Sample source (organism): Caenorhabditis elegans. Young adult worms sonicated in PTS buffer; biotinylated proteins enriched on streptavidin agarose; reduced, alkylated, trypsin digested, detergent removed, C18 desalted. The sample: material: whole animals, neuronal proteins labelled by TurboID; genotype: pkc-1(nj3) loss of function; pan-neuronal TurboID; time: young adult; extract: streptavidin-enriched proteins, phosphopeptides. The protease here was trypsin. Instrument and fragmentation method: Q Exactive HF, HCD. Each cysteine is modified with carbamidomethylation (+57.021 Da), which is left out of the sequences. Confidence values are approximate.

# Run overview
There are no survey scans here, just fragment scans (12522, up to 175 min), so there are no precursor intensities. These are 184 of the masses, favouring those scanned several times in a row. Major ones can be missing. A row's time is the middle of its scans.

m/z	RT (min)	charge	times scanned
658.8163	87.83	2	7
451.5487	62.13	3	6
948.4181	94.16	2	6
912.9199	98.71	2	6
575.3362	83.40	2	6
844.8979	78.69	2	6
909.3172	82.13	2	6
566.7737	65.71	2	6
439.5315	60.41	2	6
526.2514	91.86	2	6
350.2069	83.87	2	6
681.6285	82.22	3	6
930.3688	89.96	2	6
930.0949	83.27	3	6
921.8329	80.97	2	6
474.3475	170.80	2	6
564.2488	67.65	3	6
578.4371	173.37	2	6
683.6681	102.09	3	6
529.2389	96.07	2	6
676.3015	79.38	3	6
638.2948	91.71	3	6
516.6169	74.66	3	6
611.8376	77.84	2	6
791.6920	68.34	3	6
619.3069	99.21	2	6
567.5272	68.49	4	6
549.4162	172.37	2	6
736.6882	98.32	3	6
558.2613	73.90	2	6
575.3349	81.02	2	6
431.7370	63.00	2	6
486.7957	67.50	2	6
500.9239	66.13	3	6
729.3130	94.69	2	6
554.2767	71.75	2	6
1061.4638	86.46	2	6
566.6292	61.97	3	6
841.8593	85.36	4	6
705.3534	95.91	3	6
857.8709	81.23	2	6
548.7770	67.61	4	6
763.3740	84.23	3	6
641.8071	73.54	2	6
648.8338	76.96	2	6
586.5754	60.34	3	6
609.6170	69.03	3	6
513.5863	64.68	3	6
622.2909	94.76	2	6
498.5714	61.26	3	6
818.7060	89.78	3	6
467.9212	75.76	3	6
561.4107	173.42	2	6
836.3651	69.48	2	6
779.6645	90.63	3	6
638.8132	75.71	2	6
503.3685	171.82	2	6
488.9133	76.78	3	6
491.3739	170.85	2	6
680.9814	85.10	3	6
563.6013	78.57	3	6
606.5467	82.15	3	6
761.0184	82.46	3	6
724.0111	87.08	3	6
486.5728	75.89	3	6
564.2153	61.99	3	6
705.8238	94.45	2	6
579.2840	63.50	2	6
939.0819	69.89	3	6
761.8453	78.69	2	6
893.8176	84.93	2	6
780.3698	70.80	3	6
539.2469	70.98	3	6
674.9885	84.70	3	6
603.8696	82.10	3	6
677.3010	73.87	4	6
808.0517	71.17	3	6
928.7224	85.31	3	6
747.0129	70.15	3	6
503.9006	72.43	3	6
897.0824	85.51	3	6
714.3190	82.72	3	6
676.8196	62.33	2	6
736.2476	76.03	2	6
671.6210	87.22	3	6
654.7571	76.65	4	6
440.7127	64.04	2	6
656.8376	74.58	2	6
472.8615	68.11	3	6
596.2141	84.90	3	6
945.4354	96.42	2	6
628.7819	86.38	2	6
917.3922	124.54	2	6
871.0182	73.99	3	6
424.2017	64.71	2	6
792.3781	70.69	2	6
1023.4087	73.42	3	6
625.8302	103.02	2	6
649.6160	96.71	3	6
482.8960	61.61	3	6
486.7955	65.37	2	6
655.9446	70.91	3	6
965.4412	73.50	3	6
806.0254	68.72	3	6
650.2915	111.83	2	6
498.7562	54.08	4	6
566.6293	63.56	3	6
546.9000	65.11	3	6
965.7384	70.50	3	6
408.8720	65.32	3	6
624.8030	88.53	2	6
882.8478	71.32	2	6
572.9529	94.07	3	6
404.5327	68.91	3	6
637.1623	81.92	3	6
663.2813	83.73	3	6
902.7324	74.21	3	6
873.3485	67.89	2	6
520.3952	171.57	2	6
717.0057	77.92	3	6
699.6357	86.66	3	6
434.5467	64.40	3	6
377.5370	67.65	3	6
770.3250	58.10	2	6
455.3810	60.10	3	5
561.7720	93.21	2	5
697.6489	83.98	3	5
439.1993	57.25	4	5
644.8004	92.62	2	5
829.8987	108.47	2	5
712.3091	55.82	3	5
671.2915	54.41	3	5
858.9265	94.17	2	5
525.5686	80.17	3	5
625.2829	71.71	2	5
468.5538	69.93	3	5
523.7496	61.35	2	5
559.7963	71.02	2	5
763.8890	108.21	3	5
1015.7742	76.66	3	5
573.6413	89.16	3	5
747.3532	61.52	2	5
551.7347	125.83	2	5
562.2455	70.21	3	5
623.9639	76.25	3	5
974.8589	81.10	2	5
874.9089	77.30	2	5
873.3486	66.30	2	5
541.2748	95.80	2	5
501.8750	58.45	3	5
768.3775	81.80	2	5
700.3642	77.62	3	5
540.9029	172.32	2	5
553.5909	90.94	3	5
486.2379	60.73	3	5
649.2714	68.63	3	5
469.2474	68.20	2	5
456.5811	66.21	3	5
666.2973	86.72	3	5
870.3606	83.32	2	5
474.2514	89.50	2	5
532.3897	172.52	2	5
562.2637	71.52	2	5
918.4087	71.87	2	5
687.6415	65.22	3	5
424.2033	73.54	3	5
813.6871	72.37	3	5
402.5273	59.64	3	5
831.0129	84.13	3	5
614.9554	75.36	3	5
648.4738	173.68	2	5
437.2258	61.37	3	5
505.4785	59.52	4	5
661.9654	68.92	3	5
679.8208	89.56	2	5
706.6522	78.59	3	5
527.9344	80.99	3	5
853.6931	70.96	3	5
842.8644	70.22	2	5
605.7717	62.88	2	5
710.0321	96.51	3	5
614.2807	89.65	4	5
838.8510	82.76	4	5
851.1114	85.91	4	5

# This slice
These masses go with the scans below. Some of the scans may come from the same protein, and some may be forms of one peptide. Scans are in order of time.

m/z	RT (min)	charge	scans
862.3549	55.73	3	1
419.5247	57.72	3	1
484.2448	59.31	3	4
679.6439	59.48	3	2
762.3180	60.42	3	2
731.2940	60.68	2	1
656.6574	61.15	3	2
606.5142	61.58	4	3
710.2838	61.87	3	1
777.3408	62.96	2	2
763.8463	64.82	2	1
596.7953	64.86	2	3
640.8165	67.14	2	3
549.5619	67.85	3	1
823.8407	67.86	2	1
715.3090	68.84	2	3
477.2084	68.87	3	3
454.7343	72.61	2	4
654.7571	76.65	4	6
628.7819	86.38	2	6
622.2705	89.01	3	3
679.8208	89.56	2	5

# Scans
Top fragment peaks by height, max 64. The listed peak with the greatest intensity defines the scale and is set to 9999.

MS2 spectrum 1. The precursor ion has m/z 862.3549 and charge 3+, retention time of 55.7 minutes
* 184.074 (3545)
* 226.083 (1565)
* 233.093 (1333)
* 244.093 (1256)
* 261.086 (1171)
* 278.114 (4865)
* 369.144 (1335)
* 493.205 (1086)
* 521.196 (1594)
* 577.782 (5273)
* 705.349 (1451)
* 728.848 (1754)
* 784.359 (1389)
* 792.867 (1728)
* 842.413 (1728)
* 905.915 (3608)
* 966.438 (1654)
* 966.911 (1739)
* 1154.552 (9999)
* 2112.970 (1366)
Candidates:
1) YNNESS(ph)PEQSSQPGSAHSSQQQK (0.80)
2) YNNES(ph)SPEQSSQPGSAHSSQQQK (0.10)
The doubt is over which residue is modified.
Peak assignments, assuming the first:
226.083 int NE-H2O
244.093 int NE
261.086 b2-NH3
278.114 b2
493.205 a4
521.196 b4
577.782 y11 2+
705.349 y6
728.848 y14 2+
784.359 y15-NH3 2+
792.867 y15 2+
842.413 y7
905.915 y17 2+
1154.552 y11

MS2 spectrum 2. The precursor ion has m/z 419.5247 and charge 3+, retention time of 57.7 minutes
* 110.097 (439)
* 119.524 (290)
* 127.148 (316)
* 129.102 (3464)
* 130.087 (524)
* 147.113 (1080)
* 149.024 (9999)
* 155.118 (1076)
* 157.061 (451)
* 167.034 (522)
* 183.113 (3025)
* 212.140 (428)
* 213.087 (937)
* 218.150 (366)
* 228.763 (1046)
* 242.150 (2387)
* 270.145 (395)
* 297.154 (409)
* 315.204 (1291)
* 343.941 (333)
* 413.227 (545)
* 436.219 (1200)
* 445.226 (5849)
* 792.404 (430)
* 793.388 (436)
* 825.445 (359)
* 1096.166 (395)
Candidates:
1) SS(ph)LPDM(ox)SKPAK (0.60)
2) S(ph)SLPDM(ox)SKPAK (0.40)
The doubt is over which residue is modified.
Peak assignments, assuming the first:
129.102 y1-H2O
130.087 y1-NH3
147.113 y1
157.061 b2-H3PO4
218.150 y2
270.145 b3-H3PO4
297.154 y8 3+
315.204 y3
413.227 y8-CH4SO 2+
436.219 y8-H2O 2+
445.226 y8 2+
825.445 y8-CH4SO

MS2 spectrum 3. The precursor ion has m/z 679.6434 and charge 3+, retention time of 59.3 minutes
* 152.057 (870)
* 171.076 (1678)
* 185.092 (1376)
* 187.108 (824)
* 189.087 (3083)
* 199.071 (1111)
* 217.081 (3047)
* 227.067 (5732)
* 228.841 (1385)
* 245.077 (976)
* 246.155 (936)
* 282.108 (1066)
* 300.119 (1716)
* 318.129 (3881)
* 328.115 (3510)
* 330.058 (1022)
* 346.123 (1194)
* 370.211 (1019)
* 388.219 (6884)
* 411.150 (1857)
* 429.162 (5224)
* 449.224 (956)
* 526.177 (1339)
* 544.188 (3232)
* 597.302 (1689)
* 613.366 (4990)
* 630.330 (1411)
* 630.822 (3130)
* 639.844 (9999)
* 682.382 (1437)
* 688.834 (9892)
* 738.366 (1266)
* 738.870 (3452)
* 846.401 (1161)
Candidates:
1) (ac)-SDTTDVPENQKS(ph)PKPSGK (0.90)
Peak assignments:
185.092 int PS
187.108 y2-NH3
217.081 a2
227.067 b2-H2O
245.077 b2
318.129 a3
328.115 b3-H2O
346.123 b3
370.211 y4-H2O
388.219 y4
429.162 b4-H2O
544.188 b5-H2O
597.302 int PENQK
613.366 y6
639.844 y12-H3PO4 2+
682.382 y7-H3PO4
688.834 y12 2+
738.366 y13 2+
846.401 y15 2+

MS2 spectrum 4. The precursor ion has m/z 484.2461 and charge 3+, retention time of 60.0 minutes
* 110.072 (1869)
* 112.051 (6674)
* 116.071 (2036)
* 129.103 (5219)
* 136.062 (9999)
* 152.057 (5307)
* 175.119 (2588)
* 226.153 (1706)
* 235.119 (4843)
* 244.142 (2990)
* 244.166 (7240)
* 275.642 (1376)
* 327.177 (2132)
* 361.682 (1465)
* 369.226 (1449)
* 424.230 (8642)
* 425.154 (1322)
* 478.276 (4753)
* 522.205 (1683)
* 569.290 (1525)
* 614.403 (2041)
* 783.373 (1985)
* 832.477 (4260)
Candidates: not identified

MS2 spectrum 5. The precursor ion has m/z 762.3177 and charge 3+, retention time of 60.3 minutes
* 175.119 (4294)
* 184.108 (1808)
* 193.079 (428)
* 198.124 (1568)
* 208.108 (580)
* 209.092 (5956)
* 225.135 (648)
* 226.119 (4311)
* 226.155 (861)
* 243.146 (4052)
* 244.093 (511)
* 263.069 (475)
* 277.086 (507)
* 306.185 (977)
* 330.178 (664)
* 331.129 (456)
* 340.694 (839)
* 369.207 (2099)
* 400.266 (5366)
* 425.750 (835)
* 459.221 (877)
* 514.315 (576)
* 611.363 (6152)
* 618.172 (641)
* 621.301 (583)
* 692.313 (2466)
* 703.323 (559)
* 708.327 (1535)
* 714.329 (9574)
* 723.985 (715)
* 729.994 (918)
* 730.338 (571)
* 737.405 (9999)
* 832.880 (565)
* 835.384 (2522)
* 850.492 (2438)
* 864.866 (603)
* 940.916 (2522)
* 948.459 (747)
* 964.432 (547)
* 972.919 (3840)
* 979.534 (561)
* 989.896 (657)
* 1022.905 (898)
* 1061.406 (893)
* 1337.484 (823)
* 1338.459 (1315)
Candidates:
1) NKSENEEDDM(ox)ELGS(ph)PNPKR (0.99)
Peak assignments:
175.119 y1
225.135 b2-H2O
226.119 b2-NH3
226.155 int PK
243.146 b2
244.093 int EN
263.069 int DM(ox)
277.086 int M(ox)E
306.185 y5 2+
330.178 b3
340.694 y6-H3PO4 2+
369.207 y7-H3PO4 2+
400.266 y3
425.750 y8-H3PO4 2+
459.221 b4
514.315 y4
611.363 y5
621.301 y11-H3PO4 2+
737.405 y7-H3PO4
835.384 y7
850.492 y8-H3PO4
948.459 y8
972.919 y17-H3PO4 2+
979.534 y9-H3PO4
1061.406 b9
1337.484 b11

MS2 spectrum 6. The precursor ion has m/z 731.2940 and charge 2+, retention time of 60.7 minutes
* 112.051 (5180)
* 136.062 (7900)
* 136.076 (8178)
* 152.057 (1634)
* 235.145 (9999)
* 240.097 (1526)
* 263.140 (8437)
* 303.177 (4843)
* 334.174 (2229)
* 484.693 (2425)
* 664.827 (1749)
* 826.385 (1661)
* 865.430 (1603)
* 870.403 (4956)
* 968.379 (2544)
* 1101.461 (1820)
Candidates:
1) YVACPQTS(ph)GDQR (0.55)
2) YVACPQT(ph)SGDQR (0.30)
The doubt is over which residue is modified.
Peak assignments, assuming the first:
136.076 Y immonium
235.145 a2
263.140 b2
303.177 y2
334.174 b3
484.693 y8 2+
870.403 y8-H3PO4
968.379 y8
1101.461 y10-H3PO4

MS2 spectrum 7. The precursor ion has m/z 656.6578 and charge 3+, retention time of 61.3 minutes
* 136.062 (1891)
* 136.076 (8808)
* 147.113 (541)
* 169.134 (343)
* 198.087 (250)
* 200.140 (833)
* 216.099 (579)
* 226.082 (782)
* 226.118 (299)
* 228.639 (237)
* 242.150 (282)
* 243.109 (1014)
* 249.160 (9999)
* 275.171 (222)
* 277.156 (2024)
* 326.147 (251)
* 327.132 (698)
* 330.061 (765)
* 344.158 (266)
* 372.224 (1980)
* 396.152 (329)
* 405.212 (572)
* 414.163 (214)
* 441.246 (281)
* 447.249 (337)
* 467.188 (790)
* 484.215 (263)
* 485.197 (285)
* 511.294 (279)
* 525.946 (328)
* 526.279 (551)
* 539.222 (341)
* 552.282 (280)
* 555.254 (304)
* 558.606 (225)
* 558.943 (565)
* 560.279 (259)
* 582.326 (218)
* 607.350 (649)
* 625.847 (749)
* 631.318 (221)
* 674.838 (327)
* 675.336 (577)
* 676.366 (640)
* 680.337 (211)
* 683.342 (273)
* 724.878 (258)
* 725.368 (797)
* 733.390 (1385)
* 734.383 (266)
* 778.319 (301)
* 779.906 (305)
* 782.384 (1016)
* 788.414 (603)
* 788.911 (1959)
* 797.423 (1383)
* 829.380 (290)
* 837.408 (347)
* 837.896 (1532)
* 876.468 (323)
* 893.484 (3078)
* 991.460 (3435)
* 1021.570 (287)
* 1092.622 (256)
Candidates:
1) YIQNTSAAKPVQQS(ph)PQK (0.99)
Peak assignments:
136.076 Y immonium
147.113 y1
198.087 int NT-H2O
200.140 int AK
216.099 int NT
226.118 int PQ
242.150 int IQ
243.109 int QN
249.160 a2
275.171 y2
277.156 b2
326.147 int QNT-H2O
344.158 int QNT
372.224 y3
405.212 b3
441.246 y4-H3PO4
447.249 y8-H3PO4 2+
511.294 y9-H3PO4 2+
539.222 y4
560.279 y9 2+
582.326 y11-H3PO4 2+
625.847 y12-H3PO4 2+
631.318 y11 2+
674.838 y12 2+
676.366 y13-H3PO4 2+
725.368 y13 2+
733.390 y14-H3PO4 2+
778.319 y6-NH3
782.384 y14 2+
797.423 y15-H3PO4 2+
837.408 y15-H2O 2+
837.896 y15-NH3 2+
893.484 y8-H3PO4
991.460 y8
1021.570 y9-H3PO4
1092.622 y10-H3PO4

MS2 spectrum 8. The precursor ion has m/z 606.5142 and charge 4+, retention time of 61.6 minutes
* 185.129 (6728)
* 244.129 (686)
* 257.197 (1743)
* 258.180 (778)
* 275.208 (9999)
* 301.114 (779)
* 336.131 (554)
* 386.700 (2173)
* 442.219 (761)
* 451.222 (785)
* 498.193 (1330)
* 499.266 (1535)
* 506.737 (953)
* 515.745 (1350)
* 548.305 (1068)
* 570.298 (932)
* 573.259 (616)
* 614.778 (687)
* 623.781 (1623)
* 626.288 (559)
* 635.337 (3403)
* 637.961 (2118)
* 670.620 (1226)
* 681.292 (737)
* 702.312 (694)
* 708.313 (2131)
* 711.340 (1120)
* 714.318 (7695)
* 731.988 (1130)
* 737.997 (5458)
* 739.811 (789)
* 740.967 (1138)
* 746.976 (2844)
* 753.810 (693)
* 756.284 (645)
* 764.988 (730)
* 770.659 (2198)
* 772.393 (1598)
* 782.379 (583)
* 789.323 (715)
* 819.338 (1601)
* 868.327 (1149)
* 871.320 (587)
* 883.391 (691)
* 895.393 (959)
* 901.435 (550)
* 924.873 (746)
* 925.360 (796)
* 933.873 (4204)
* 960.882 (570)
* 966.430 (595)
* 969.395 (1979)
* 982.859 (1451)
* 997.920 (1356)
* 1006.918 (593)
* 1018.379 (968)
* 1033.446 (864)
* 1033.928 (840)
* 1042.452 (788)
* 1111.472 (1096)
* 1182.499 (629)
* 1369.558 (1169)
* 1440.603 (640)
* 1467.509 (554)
Candidates:
1) LAGGDIRPDS(ph)DTDEEHSSADKK (0.95)
Peak assignments:
185.129 b2
244.129 int DK
257.197 y2-H2O
258.180 y2-NH3
275.208 y2
301.114 int AGGD
386.700 y7 2+
442.219 y8-H2O 2+
451.222 y8 2+
506.737 y9-H2O 2+
515.745 y9 2+
548.305 y5
573.259 y10 2+
614.778 y11-H2O 2+
623.781 y11 2+
635.337 y6
670.620 y17 3+
681.292 y12 2+
746.976 y20 3+
756.284 y13-NH3 2+
770.659 y21 3+
772.393 y7
901.435 y8
1042.452 y19-H3PO4 2+

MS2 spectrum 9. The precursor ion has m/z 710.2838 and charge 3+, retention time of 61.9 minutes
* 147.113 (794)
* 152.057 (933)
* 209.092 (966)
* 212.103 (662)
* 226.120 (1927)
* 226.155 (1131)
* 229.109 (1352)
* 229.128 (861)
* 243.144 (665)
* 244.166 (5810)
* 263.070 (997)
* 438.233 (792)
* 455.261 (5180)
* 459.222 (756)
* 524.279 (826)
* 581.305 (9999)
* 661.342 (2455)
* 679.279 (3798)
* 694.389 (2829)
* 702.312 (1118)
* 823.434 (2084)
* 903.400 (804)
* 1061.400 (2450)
Compared with scan 5, the neutral mass is about 156.10 Da lighter. Shared peaks include that scan's b2, b4 and b9. Moved by the same mass: scan 5's y3 to 244.166 (y2 here), y5 to 455.261 (y4 here), y7 to 679.279 (y6 here).
Candidates:
1) NKSENEEDDM(ox)ELGS(ph)PNPK (0.99)
Peak assignments:
147.113 y1
212.103 int PN
226.120 b2-NH3
226.155 y2-H2O
243.144 b2
244.166 y2
263.070 int DM(ox)
438.233 y4-NH3
455.261 y4
459.222 b4
524.279 y5-H3PO4
581.305 y6-H3PO4
679.279 y6
694.389 y7-H3PO4
702.312 b6
823.434 y8-H3PO4
903.400 y8-H2O
1061.400 b9

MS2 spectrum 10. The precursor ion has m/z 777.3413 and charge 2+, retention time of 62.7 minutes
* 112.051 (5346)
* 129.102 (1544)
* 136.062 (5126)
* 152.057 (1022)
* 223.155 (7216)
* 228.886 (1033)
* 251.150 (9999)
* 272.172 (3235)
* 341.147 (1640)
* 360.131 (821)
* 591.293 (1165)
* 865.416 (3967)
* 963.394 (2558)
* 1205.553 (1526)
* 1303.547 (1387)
Candidates:
1) HLPQDPPGDASS(ph)PR (0.55)
2) HLPQDPPGDAS(ph)SPR (0.05)
The doubt is over which residue is modified.
Peak assignments, assuming the first:
223.155 a2
251.150 b2
272.172 y2
341.147 int PQD
591.293 b5
865.416 y9-H3PO4
963.394 y9
1205.553 y12-H3PO4

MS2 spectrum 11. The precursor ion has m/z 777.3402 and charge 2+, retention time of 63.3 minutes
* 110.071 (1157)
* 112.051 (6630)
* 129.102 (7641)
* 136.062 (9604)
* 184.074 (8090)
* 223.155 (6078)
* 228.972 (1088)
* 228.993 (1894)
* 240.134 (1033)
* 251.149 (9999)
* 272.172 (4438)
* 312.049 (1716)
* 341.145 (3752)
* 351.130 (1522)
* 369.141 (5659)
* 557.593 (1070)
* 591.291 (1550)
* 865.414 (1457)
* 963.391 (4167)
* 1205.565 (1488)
Candidates:
1) HLPQDPPGDASS(ph)PR (0.55)
Peak assignments:
110.071 H immonium
223.155 a2
251.149 b2
272.172 y2
341.145 int PQD
591.291 b5
865.414 y9-H3PO4
963.391 y9
1205.565 y12-H3PO4

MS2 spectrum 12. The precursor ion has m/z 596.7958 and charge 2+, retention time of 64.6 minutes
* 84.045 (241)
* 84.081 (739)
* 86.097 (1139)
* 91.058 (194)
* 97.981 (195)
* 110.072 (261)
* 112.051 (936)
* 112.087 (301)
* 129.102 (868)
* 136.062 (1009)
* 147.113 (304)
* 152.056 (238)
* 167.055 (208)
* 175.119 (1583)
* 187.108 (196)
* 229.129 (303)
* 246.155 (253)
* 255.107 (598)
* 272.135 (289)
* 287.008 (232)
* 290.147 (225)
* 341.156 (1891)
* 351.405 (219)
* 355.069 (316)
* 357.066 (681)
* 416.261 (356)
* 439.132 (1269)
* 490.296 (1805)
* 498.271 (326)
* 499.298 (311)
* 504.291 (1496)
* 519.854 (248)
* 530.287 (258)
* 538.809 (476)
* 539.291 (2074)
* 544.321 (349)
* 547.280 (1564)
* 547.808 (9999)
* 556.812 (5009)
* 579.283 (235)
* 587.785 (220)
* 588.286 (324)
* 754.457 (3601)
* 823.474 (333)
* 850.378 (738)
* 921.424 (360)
Candidates:
1) DRS(ph)PIQAVAR (0.99)
Peak assignments:
84.045 Q-NH3 immonium
86.097 L/I immonium
112.087 R-NH3 immonium
175.119 y1
229.129 y2-NH3
246.155 y2
255.107 b2-NH3
272.135 b2
341.156 b3-H3PO4
416.261 y4
439.132 b3
490.296 y9-H3PO4 2+
544.321 y5
547.808 precursor-H3PO4 2+
587.785 precursor-H2O 2+
588.286 precursor-NH3 2+
754.457 y7
823.474 y8-H3PO4

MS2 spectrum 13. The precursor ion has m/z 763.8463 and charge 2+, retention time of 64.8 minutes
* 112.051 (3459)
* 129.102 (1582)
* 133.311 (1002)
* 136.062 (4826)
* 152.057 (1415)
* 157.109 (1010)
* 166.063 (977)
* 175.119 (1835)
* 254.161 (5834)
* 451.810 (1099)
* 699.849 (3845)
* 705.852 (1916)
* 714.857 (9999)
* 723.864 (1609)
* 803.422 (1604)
Candidates:
1) RPSTS(ph)DGIVETER (0.40)
2) RPS(ph)TSDGIVETER (0.35)
3) RPST(ph)SDGIVETER (0.15)
The doubt is over which residue is modified.
Peak assignments, assuming the first:
157.109 y1-H2O
175.119 y1
254.161 b2
714.857 precursor-H3PO4 2+
803.422 y7

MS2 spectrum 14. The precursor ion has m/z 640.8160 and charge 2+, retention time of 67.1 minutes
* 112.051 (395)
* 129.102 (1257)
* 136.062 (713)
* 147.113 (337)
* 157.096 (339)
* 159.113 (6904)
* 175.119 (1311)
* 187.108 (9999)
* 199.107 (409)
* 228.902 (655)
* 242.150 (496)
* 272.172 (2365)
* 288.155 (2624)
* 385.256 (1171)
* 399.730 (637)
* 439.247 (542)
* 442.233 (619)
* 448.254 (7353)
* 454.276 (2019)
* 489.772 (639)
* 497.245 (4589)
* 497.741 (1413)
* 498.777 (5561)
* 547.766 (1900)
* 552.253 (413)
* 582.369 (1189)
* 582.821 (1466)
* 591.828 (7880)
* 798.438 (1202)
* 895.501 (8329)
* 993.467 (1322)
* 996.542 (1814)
Candidates:
1) SVTPSEKS(ph)LPR (0.99)
Peak assignments:
159.113 a2
175.119 y1
187.108 b2
199.107 int TP
272.172 y2
288.155 b3
385.256 y3
399.730 y7-H3PO4 2+
442.233 int PSEK
448.254 y8-H3PO4 2+
454.276 y4-H3PO4
497.245 y8 2+
498.777 y9-H3PO4 2+
547.766 y9 2+
552.253 y4
582.369 y5-H3PO4
591.828 precursor-H3PO4 2+
895.501 y8-H3PO4
993.467 y8
996.542 y9-H3PO4

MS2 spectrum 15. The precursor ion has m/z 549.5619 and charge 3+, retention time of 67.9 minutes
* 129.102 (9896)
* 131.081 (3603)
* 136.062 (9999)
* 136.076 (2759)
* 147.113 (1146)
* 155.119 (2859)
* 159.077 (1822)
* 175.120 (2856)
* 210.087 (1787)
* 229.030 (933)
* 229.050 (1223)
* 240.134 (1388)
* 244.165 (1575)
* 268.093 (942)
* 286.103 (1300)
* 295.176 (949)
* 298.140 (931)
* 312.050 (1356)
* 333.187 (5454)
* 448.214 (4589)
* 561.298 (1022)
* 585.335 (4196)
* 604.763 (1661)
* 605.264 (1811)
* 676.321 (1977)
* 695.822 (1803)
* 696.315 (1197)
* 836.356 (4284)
Candidates:
1) GTS(ph)IDEKCDLDASR (0.98)
Peak assignments:
131.081 a2
159.077 b2
175.120 y1
333.187 y3
448.214 y4
561.298 y5
604.763 y10 2+
605.264 y10 2+ iso1
676.321 y6
695.822 y12-H3PO4 2+
836.356 y7

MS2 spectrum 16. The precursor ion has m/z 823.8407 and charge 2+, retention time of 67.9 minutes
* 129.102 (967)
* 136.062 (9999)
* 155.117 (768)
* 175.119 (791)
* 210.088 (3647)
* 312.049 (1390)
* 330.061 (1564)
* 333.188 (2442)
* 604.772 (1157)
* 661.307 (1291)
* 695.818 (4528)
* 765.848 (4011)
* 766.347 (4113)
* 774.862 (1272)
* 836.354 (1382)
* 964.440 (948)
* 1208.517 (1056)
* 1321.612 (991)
Same neutral mass as scan 15, at another charge and at about the same time. The peaks in common include that scan's y1, y3, y7 and y10 2+.
Candidates:
1) GTS(ph)IDEKCDLDASR (0.95)
Peak assignments:
175.119 y1
333.188 y3
604.772 y10 2+
661.307 y11 2+
695.818 y12-H3PO4 2+
774.862 precursor-H3PO4 2+
836.354 y7
964.440 y8
1208.517 y10
1321.612 y11

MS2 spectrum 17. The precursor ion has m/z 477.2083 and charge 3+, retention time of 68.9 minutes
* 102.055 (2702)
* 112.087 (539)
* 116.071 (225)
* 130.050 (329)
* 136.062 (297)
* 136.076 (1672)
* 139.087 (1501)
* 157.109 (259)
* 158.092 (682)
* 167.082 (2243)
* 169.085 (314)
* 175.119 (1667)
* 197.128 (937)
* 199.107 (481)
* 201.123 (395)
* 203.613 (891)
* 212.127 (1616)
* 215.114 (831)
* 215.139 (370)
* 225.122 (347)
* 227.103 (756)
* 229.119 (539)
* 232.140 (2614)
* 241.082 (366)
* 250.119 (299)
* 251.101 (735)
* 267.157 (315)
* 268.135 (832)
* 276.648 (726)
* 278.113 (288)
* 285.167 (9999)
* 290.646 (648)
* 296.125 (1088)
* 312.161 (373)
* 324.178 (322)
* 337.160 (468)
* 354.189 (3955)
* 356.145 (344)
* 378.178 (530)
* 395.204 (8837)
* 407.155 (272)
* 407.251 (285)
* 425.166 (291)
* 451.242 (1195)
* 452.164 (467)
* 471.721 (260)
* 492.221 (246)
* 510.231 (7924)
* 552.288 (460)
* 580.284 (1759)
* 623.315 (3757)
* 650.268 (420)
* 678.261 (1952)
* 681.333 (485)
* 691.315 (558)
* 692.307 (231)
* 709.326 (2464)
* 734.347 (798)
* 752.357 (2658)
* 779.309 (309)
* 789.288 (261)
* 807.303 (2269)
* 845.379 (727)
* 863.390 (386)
Candidates:
1) RQS(ph)PEELDYGR (0.99)
Peak assignments:
102.055 E immonium
112.087 R-NH3 immonium
136.076 Y immonium
157.109 y1-H2O
158.092 y1-NH3
175.119 y1
199.107 int PE-CO
201.123 int LD-CO
215.114 y2-NH3
227.103 int PE
229.119 int LD
232.140 y2
267.157 b2-H2O
285.167 b2
290.646 b5-H3PO4 2+
312.161 y5 2+
354.189 b3-H3PO4
356.145 int PEE
378.178 y3-NH3
395.204 y3
451.242 b4-H3PO4
452.164 b3
492.221 y4-H2O
510.231 y4
580.284 b5-H3PO4
623.315 y5
650.268 a5
678.261 b5
709.326 b6-H3PO4
734.347 y6-H2O
752.357 y6
779.309 a6
789.288 b6-H2O
807.303 b6
863.390 y7-H2O

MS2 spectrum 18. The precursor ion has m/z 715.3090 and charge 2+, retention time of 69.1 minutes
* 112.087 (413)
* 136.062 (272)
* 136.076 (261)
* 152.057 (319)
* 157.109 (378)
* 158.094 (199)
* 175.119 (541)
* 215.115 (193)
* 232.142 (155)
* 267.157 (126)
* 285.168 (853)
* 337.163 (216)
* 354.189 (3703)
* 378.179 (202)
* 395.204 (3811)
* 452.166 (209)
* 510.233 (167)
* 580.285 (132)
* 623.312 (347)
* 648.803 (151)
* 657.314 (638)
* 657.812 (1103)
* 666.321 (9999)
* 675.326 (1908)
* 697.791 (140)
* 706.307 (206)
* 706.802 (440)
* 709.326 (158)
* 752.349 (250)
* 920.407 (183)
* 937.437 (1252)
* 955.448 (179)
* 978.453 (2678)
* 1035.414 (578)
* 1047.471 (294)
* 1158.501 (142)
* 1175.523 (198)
The same neutral mass as scan 17, in a different charge state and at about the same time. Recurring here: scan 17's b2, b3, y1, y2, y3, y4 and y5.
Candidates:
1) RQS(ph)PEELDYGR (0.99)
Peak assignments:
112.087 R-NH3 immonium
136.076 Y immonium
157.109 y1-H2O
158.094 y1-NH3
175.119 y1
215.115 y2-NH3
232.142 y2
267.157 b2-H2O
285.168 b2
354.189 b3-H3PO4
378.179 y3-NH3
395.204 y3
452.166 b3
510.233 y4
580.285 b5-H3PO4
623.312 y5
666.321 precursor-H3PO4 2+
706.307 precursor-H2O 2+
706.802 precursor-NH3 2+
709.326 b6-H3PO4
937.437 b8-H3PO4
978.453 y8
1035.414 b8
1047.471 y9-H3PO4
1175.523 y10-H3PO4

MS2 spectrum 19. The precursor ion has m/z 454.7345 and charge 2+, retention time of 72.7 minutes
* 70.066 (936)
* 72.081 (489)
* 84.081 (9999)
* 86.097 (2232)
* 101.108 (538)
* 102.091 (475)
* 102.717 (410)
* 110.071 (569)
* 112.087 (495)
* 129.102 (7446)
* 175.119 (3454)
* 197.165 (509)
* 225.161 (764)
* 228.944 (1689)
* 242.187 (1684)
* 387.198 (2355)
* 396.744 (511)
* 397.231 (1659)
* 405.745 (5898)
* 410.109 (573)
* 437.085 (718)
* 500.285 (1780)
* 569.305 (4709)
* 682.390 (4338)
Candidates:
1) KLS(ph)IPDR (0.99)
Peak assignments:
70.066 P immonium
84.081 K-NH3 immonium
86.097 L/I immonium
101.108 a1
112.087 R-NH3 immonium
175.119 y1
225.161 b2-NH3
242.187 b2
387.198 y3
405.745 precursor-H3PO4 2+
500.285 y4
569.305 y5-H3PO4
682.390 y6-H3PO4

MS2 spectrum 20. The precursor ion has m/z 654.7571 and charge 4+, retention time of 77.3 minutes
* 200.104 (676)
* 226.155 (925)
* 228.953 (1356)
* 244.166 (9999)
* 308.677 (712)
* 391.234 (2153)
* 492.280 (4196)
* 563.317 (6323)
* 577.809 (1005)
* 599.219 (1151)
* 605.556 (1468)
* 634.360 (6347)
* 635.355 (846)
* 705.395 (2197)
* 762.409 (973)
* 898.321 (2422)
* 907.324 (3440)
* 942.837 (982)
Candidates:
1) (ac)-S(ph)DDHHDDEHFHTGDSGAAATFPK (0.35)
2) (ac)-SDDHHDDEHFHTGDS(ph)GAAATFPK (0.25)
3) (ac)-SDDHHDDEHFHT(ph)GDSGAAATFPK (0.25)
The doubt is over which residue is modified.
Peak assignments, assuming the first:
200.104 int GAA
226.155 y2-H2O
244.166 y2
308.677 y6-H2O 2+
391.234 y3
492.280 y4
563.317 y5
634.360 y6
705.395 y7
762.409 y8
907.324 b16-H3PO4 2+
942.837 b17-H3PO4 2+

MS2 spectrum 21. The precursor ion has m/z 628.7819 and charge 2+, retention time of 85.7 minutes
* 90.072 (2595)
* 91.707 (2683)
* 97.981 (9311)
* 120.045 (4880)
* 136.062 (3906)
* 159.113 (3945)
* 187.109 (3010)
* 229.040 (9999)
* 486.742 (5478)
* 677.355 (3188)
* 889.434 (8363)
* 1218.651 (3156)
Candidates:
1) SVT(ph)PDYEPLR (0.90)
Peak assignments:
159.113 a2
187.109 b2
486.742 y8-H3PO4 2+
677.355 y5
889.434 y7

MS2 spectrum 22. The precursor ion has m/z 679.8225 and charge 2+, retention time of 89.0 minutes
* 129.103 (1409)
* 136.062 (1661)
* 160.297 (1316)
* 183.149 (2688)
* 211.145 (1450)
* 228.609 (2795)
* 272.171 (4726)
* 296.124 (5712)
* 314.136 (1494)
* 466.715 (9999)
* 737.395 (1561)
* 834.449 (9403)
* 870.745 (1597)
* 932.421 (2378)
Candidates:
1) ESPLPPEIGS(ph)PR (0.90)
Peak assignments:
183.149 int PL-CO
211.145 int PL
272.171 y2
296.124 b3-H2O
314.136 b3
466.715 y8 2+
737.395 y7-H3PO4
834.449 y8-H3PO4
932.421 y8

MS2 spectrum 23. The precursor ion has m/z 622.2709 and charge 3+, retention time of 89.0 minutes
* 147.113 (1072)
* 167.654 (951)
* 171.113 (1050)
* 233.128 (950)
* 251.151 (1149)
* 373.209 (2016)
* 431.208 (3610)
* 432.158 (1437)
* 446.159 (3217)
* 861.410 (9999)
Candidates:
1) T(ph)PCSDIHIPYNNPEK (0.70)
2) TPCS(ph)DIHIPYNNPEK (0.20)
The doubt is over which residue is modified.
Peak assignments, assuming the first:
147.113 y1
251.151 int IH
373.209 y3
431.208 y7 2+
446.159 b7 2+
861.410 y7

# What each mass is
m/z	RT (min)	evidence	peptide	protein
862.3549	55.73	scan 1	YNNESS(ph)PEQSSQPGSAHSSQQQK (site uncertain)	ARC105/Med15 mediator subunit C-terminal domain-containing protein (Q9XW73)
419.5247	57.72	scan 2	SS(ph)LPDM(ox)SKPAK (site uncertain)	unc-115
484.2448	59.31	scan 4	unknown	-
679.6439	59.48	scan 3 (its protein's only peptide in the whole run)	(ac)-SDTTDVPENQKS(ph)PKPSGK	K07E8.7 (rests on one peptide)
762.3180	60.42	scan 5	NKSENEEDDM(ox)ELGS(ph)PNPKR	Ubiquitin carboxyl-terminal hydrolase 47 (Q22240)
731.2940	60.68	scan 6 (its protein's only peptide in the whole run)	YVACPQTS(ph)GDQR (site uncertain)	camt-1 (rests on one peptide)
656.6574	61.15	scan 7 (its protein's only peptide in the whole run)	YIQNTSAAKPVQQS(ph)PQK	sel-2 (rests on one peptide)
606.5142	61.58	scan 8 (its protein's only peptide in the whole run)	LAGGDIRPDS(ph)DTDEEHSSADKK	cec-1 (rests on one peptide)
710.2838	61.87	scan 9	NKSENEEDDM(ox)ELGS(ph)PNPK	Ubiquitin carboxyl-terminal hydrolase 47 (Q22240)
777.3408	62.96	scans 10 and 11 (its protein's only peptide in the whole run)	HLPQDPPGDASS(ph)PR (uncertain)	C45G9.4 (or a close relative), if the peptide is right (rests on one peptide)
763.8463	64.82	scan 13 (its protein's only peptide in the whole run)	RPSTS(ph)DGIVETER (site uncertain)	nphp-2 (rests on one peptide)
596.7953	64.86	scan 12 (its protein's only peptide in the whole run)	DRS(ph)PIQAVAR	63 kDa sperm flagellar membrane protein (G5EBP5) (rests on one peptide)
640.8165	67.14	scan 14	SVTPSEKS(ph)LPR	cnp-2
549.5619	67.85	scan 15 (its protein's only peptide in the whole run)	GTS(ph)IDEKCDLDASR	Cyclin N-terminal domain-containing protein (A0A078BPD7) (rests on one peptide)
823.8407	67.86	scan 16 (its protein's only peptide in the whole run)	GTS(ph)IDEKCDLDASR	Cyclin N-terminal domain-containing protein (A0A078BPD7) (rests on one peptide)
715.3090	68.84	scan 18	RQS(ph)PEELDYGR	cnp-2
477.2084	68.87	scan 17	RQS(ph)PEELDYGR	cnp-2
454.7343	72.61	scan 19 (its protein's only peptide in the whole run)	KLS(ph)IPDR	marg-1 (rests on one peptide)
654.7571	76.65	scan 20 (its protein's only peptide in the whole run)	(ac)-S(ph)DDHHDDEHFHTGDSGAAATFPK (site uncertain)	iff-2 (rests on one peptide)
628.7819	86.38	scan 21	SVT(ph)PDYEPLR	cnp-2
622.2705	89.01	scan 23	T(ph)PCSDIHIPYNNPEK (site uncertain)	cnp-2
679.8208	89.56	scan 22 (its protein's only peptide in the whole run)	ESPLPPEIGS(ph)PR	epg-5 (rests on one peptide)

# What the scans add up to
- Scans 5 and 9: 2 peptides of Ubiquitin carboxyl-terminal hydrolase 47 (CELE_T05H10.1, Q22240). These scans cover residues 346-364 of its 1326 residues.
- Scans 14, 17, 18, 21 and 23: 4 peptides of Calcineurin-interacting protein 2 (cnp-2, Q9U2D6). These scans cover residues 111-120, 525-535, 576-590 and 607-617 of its 732 residues.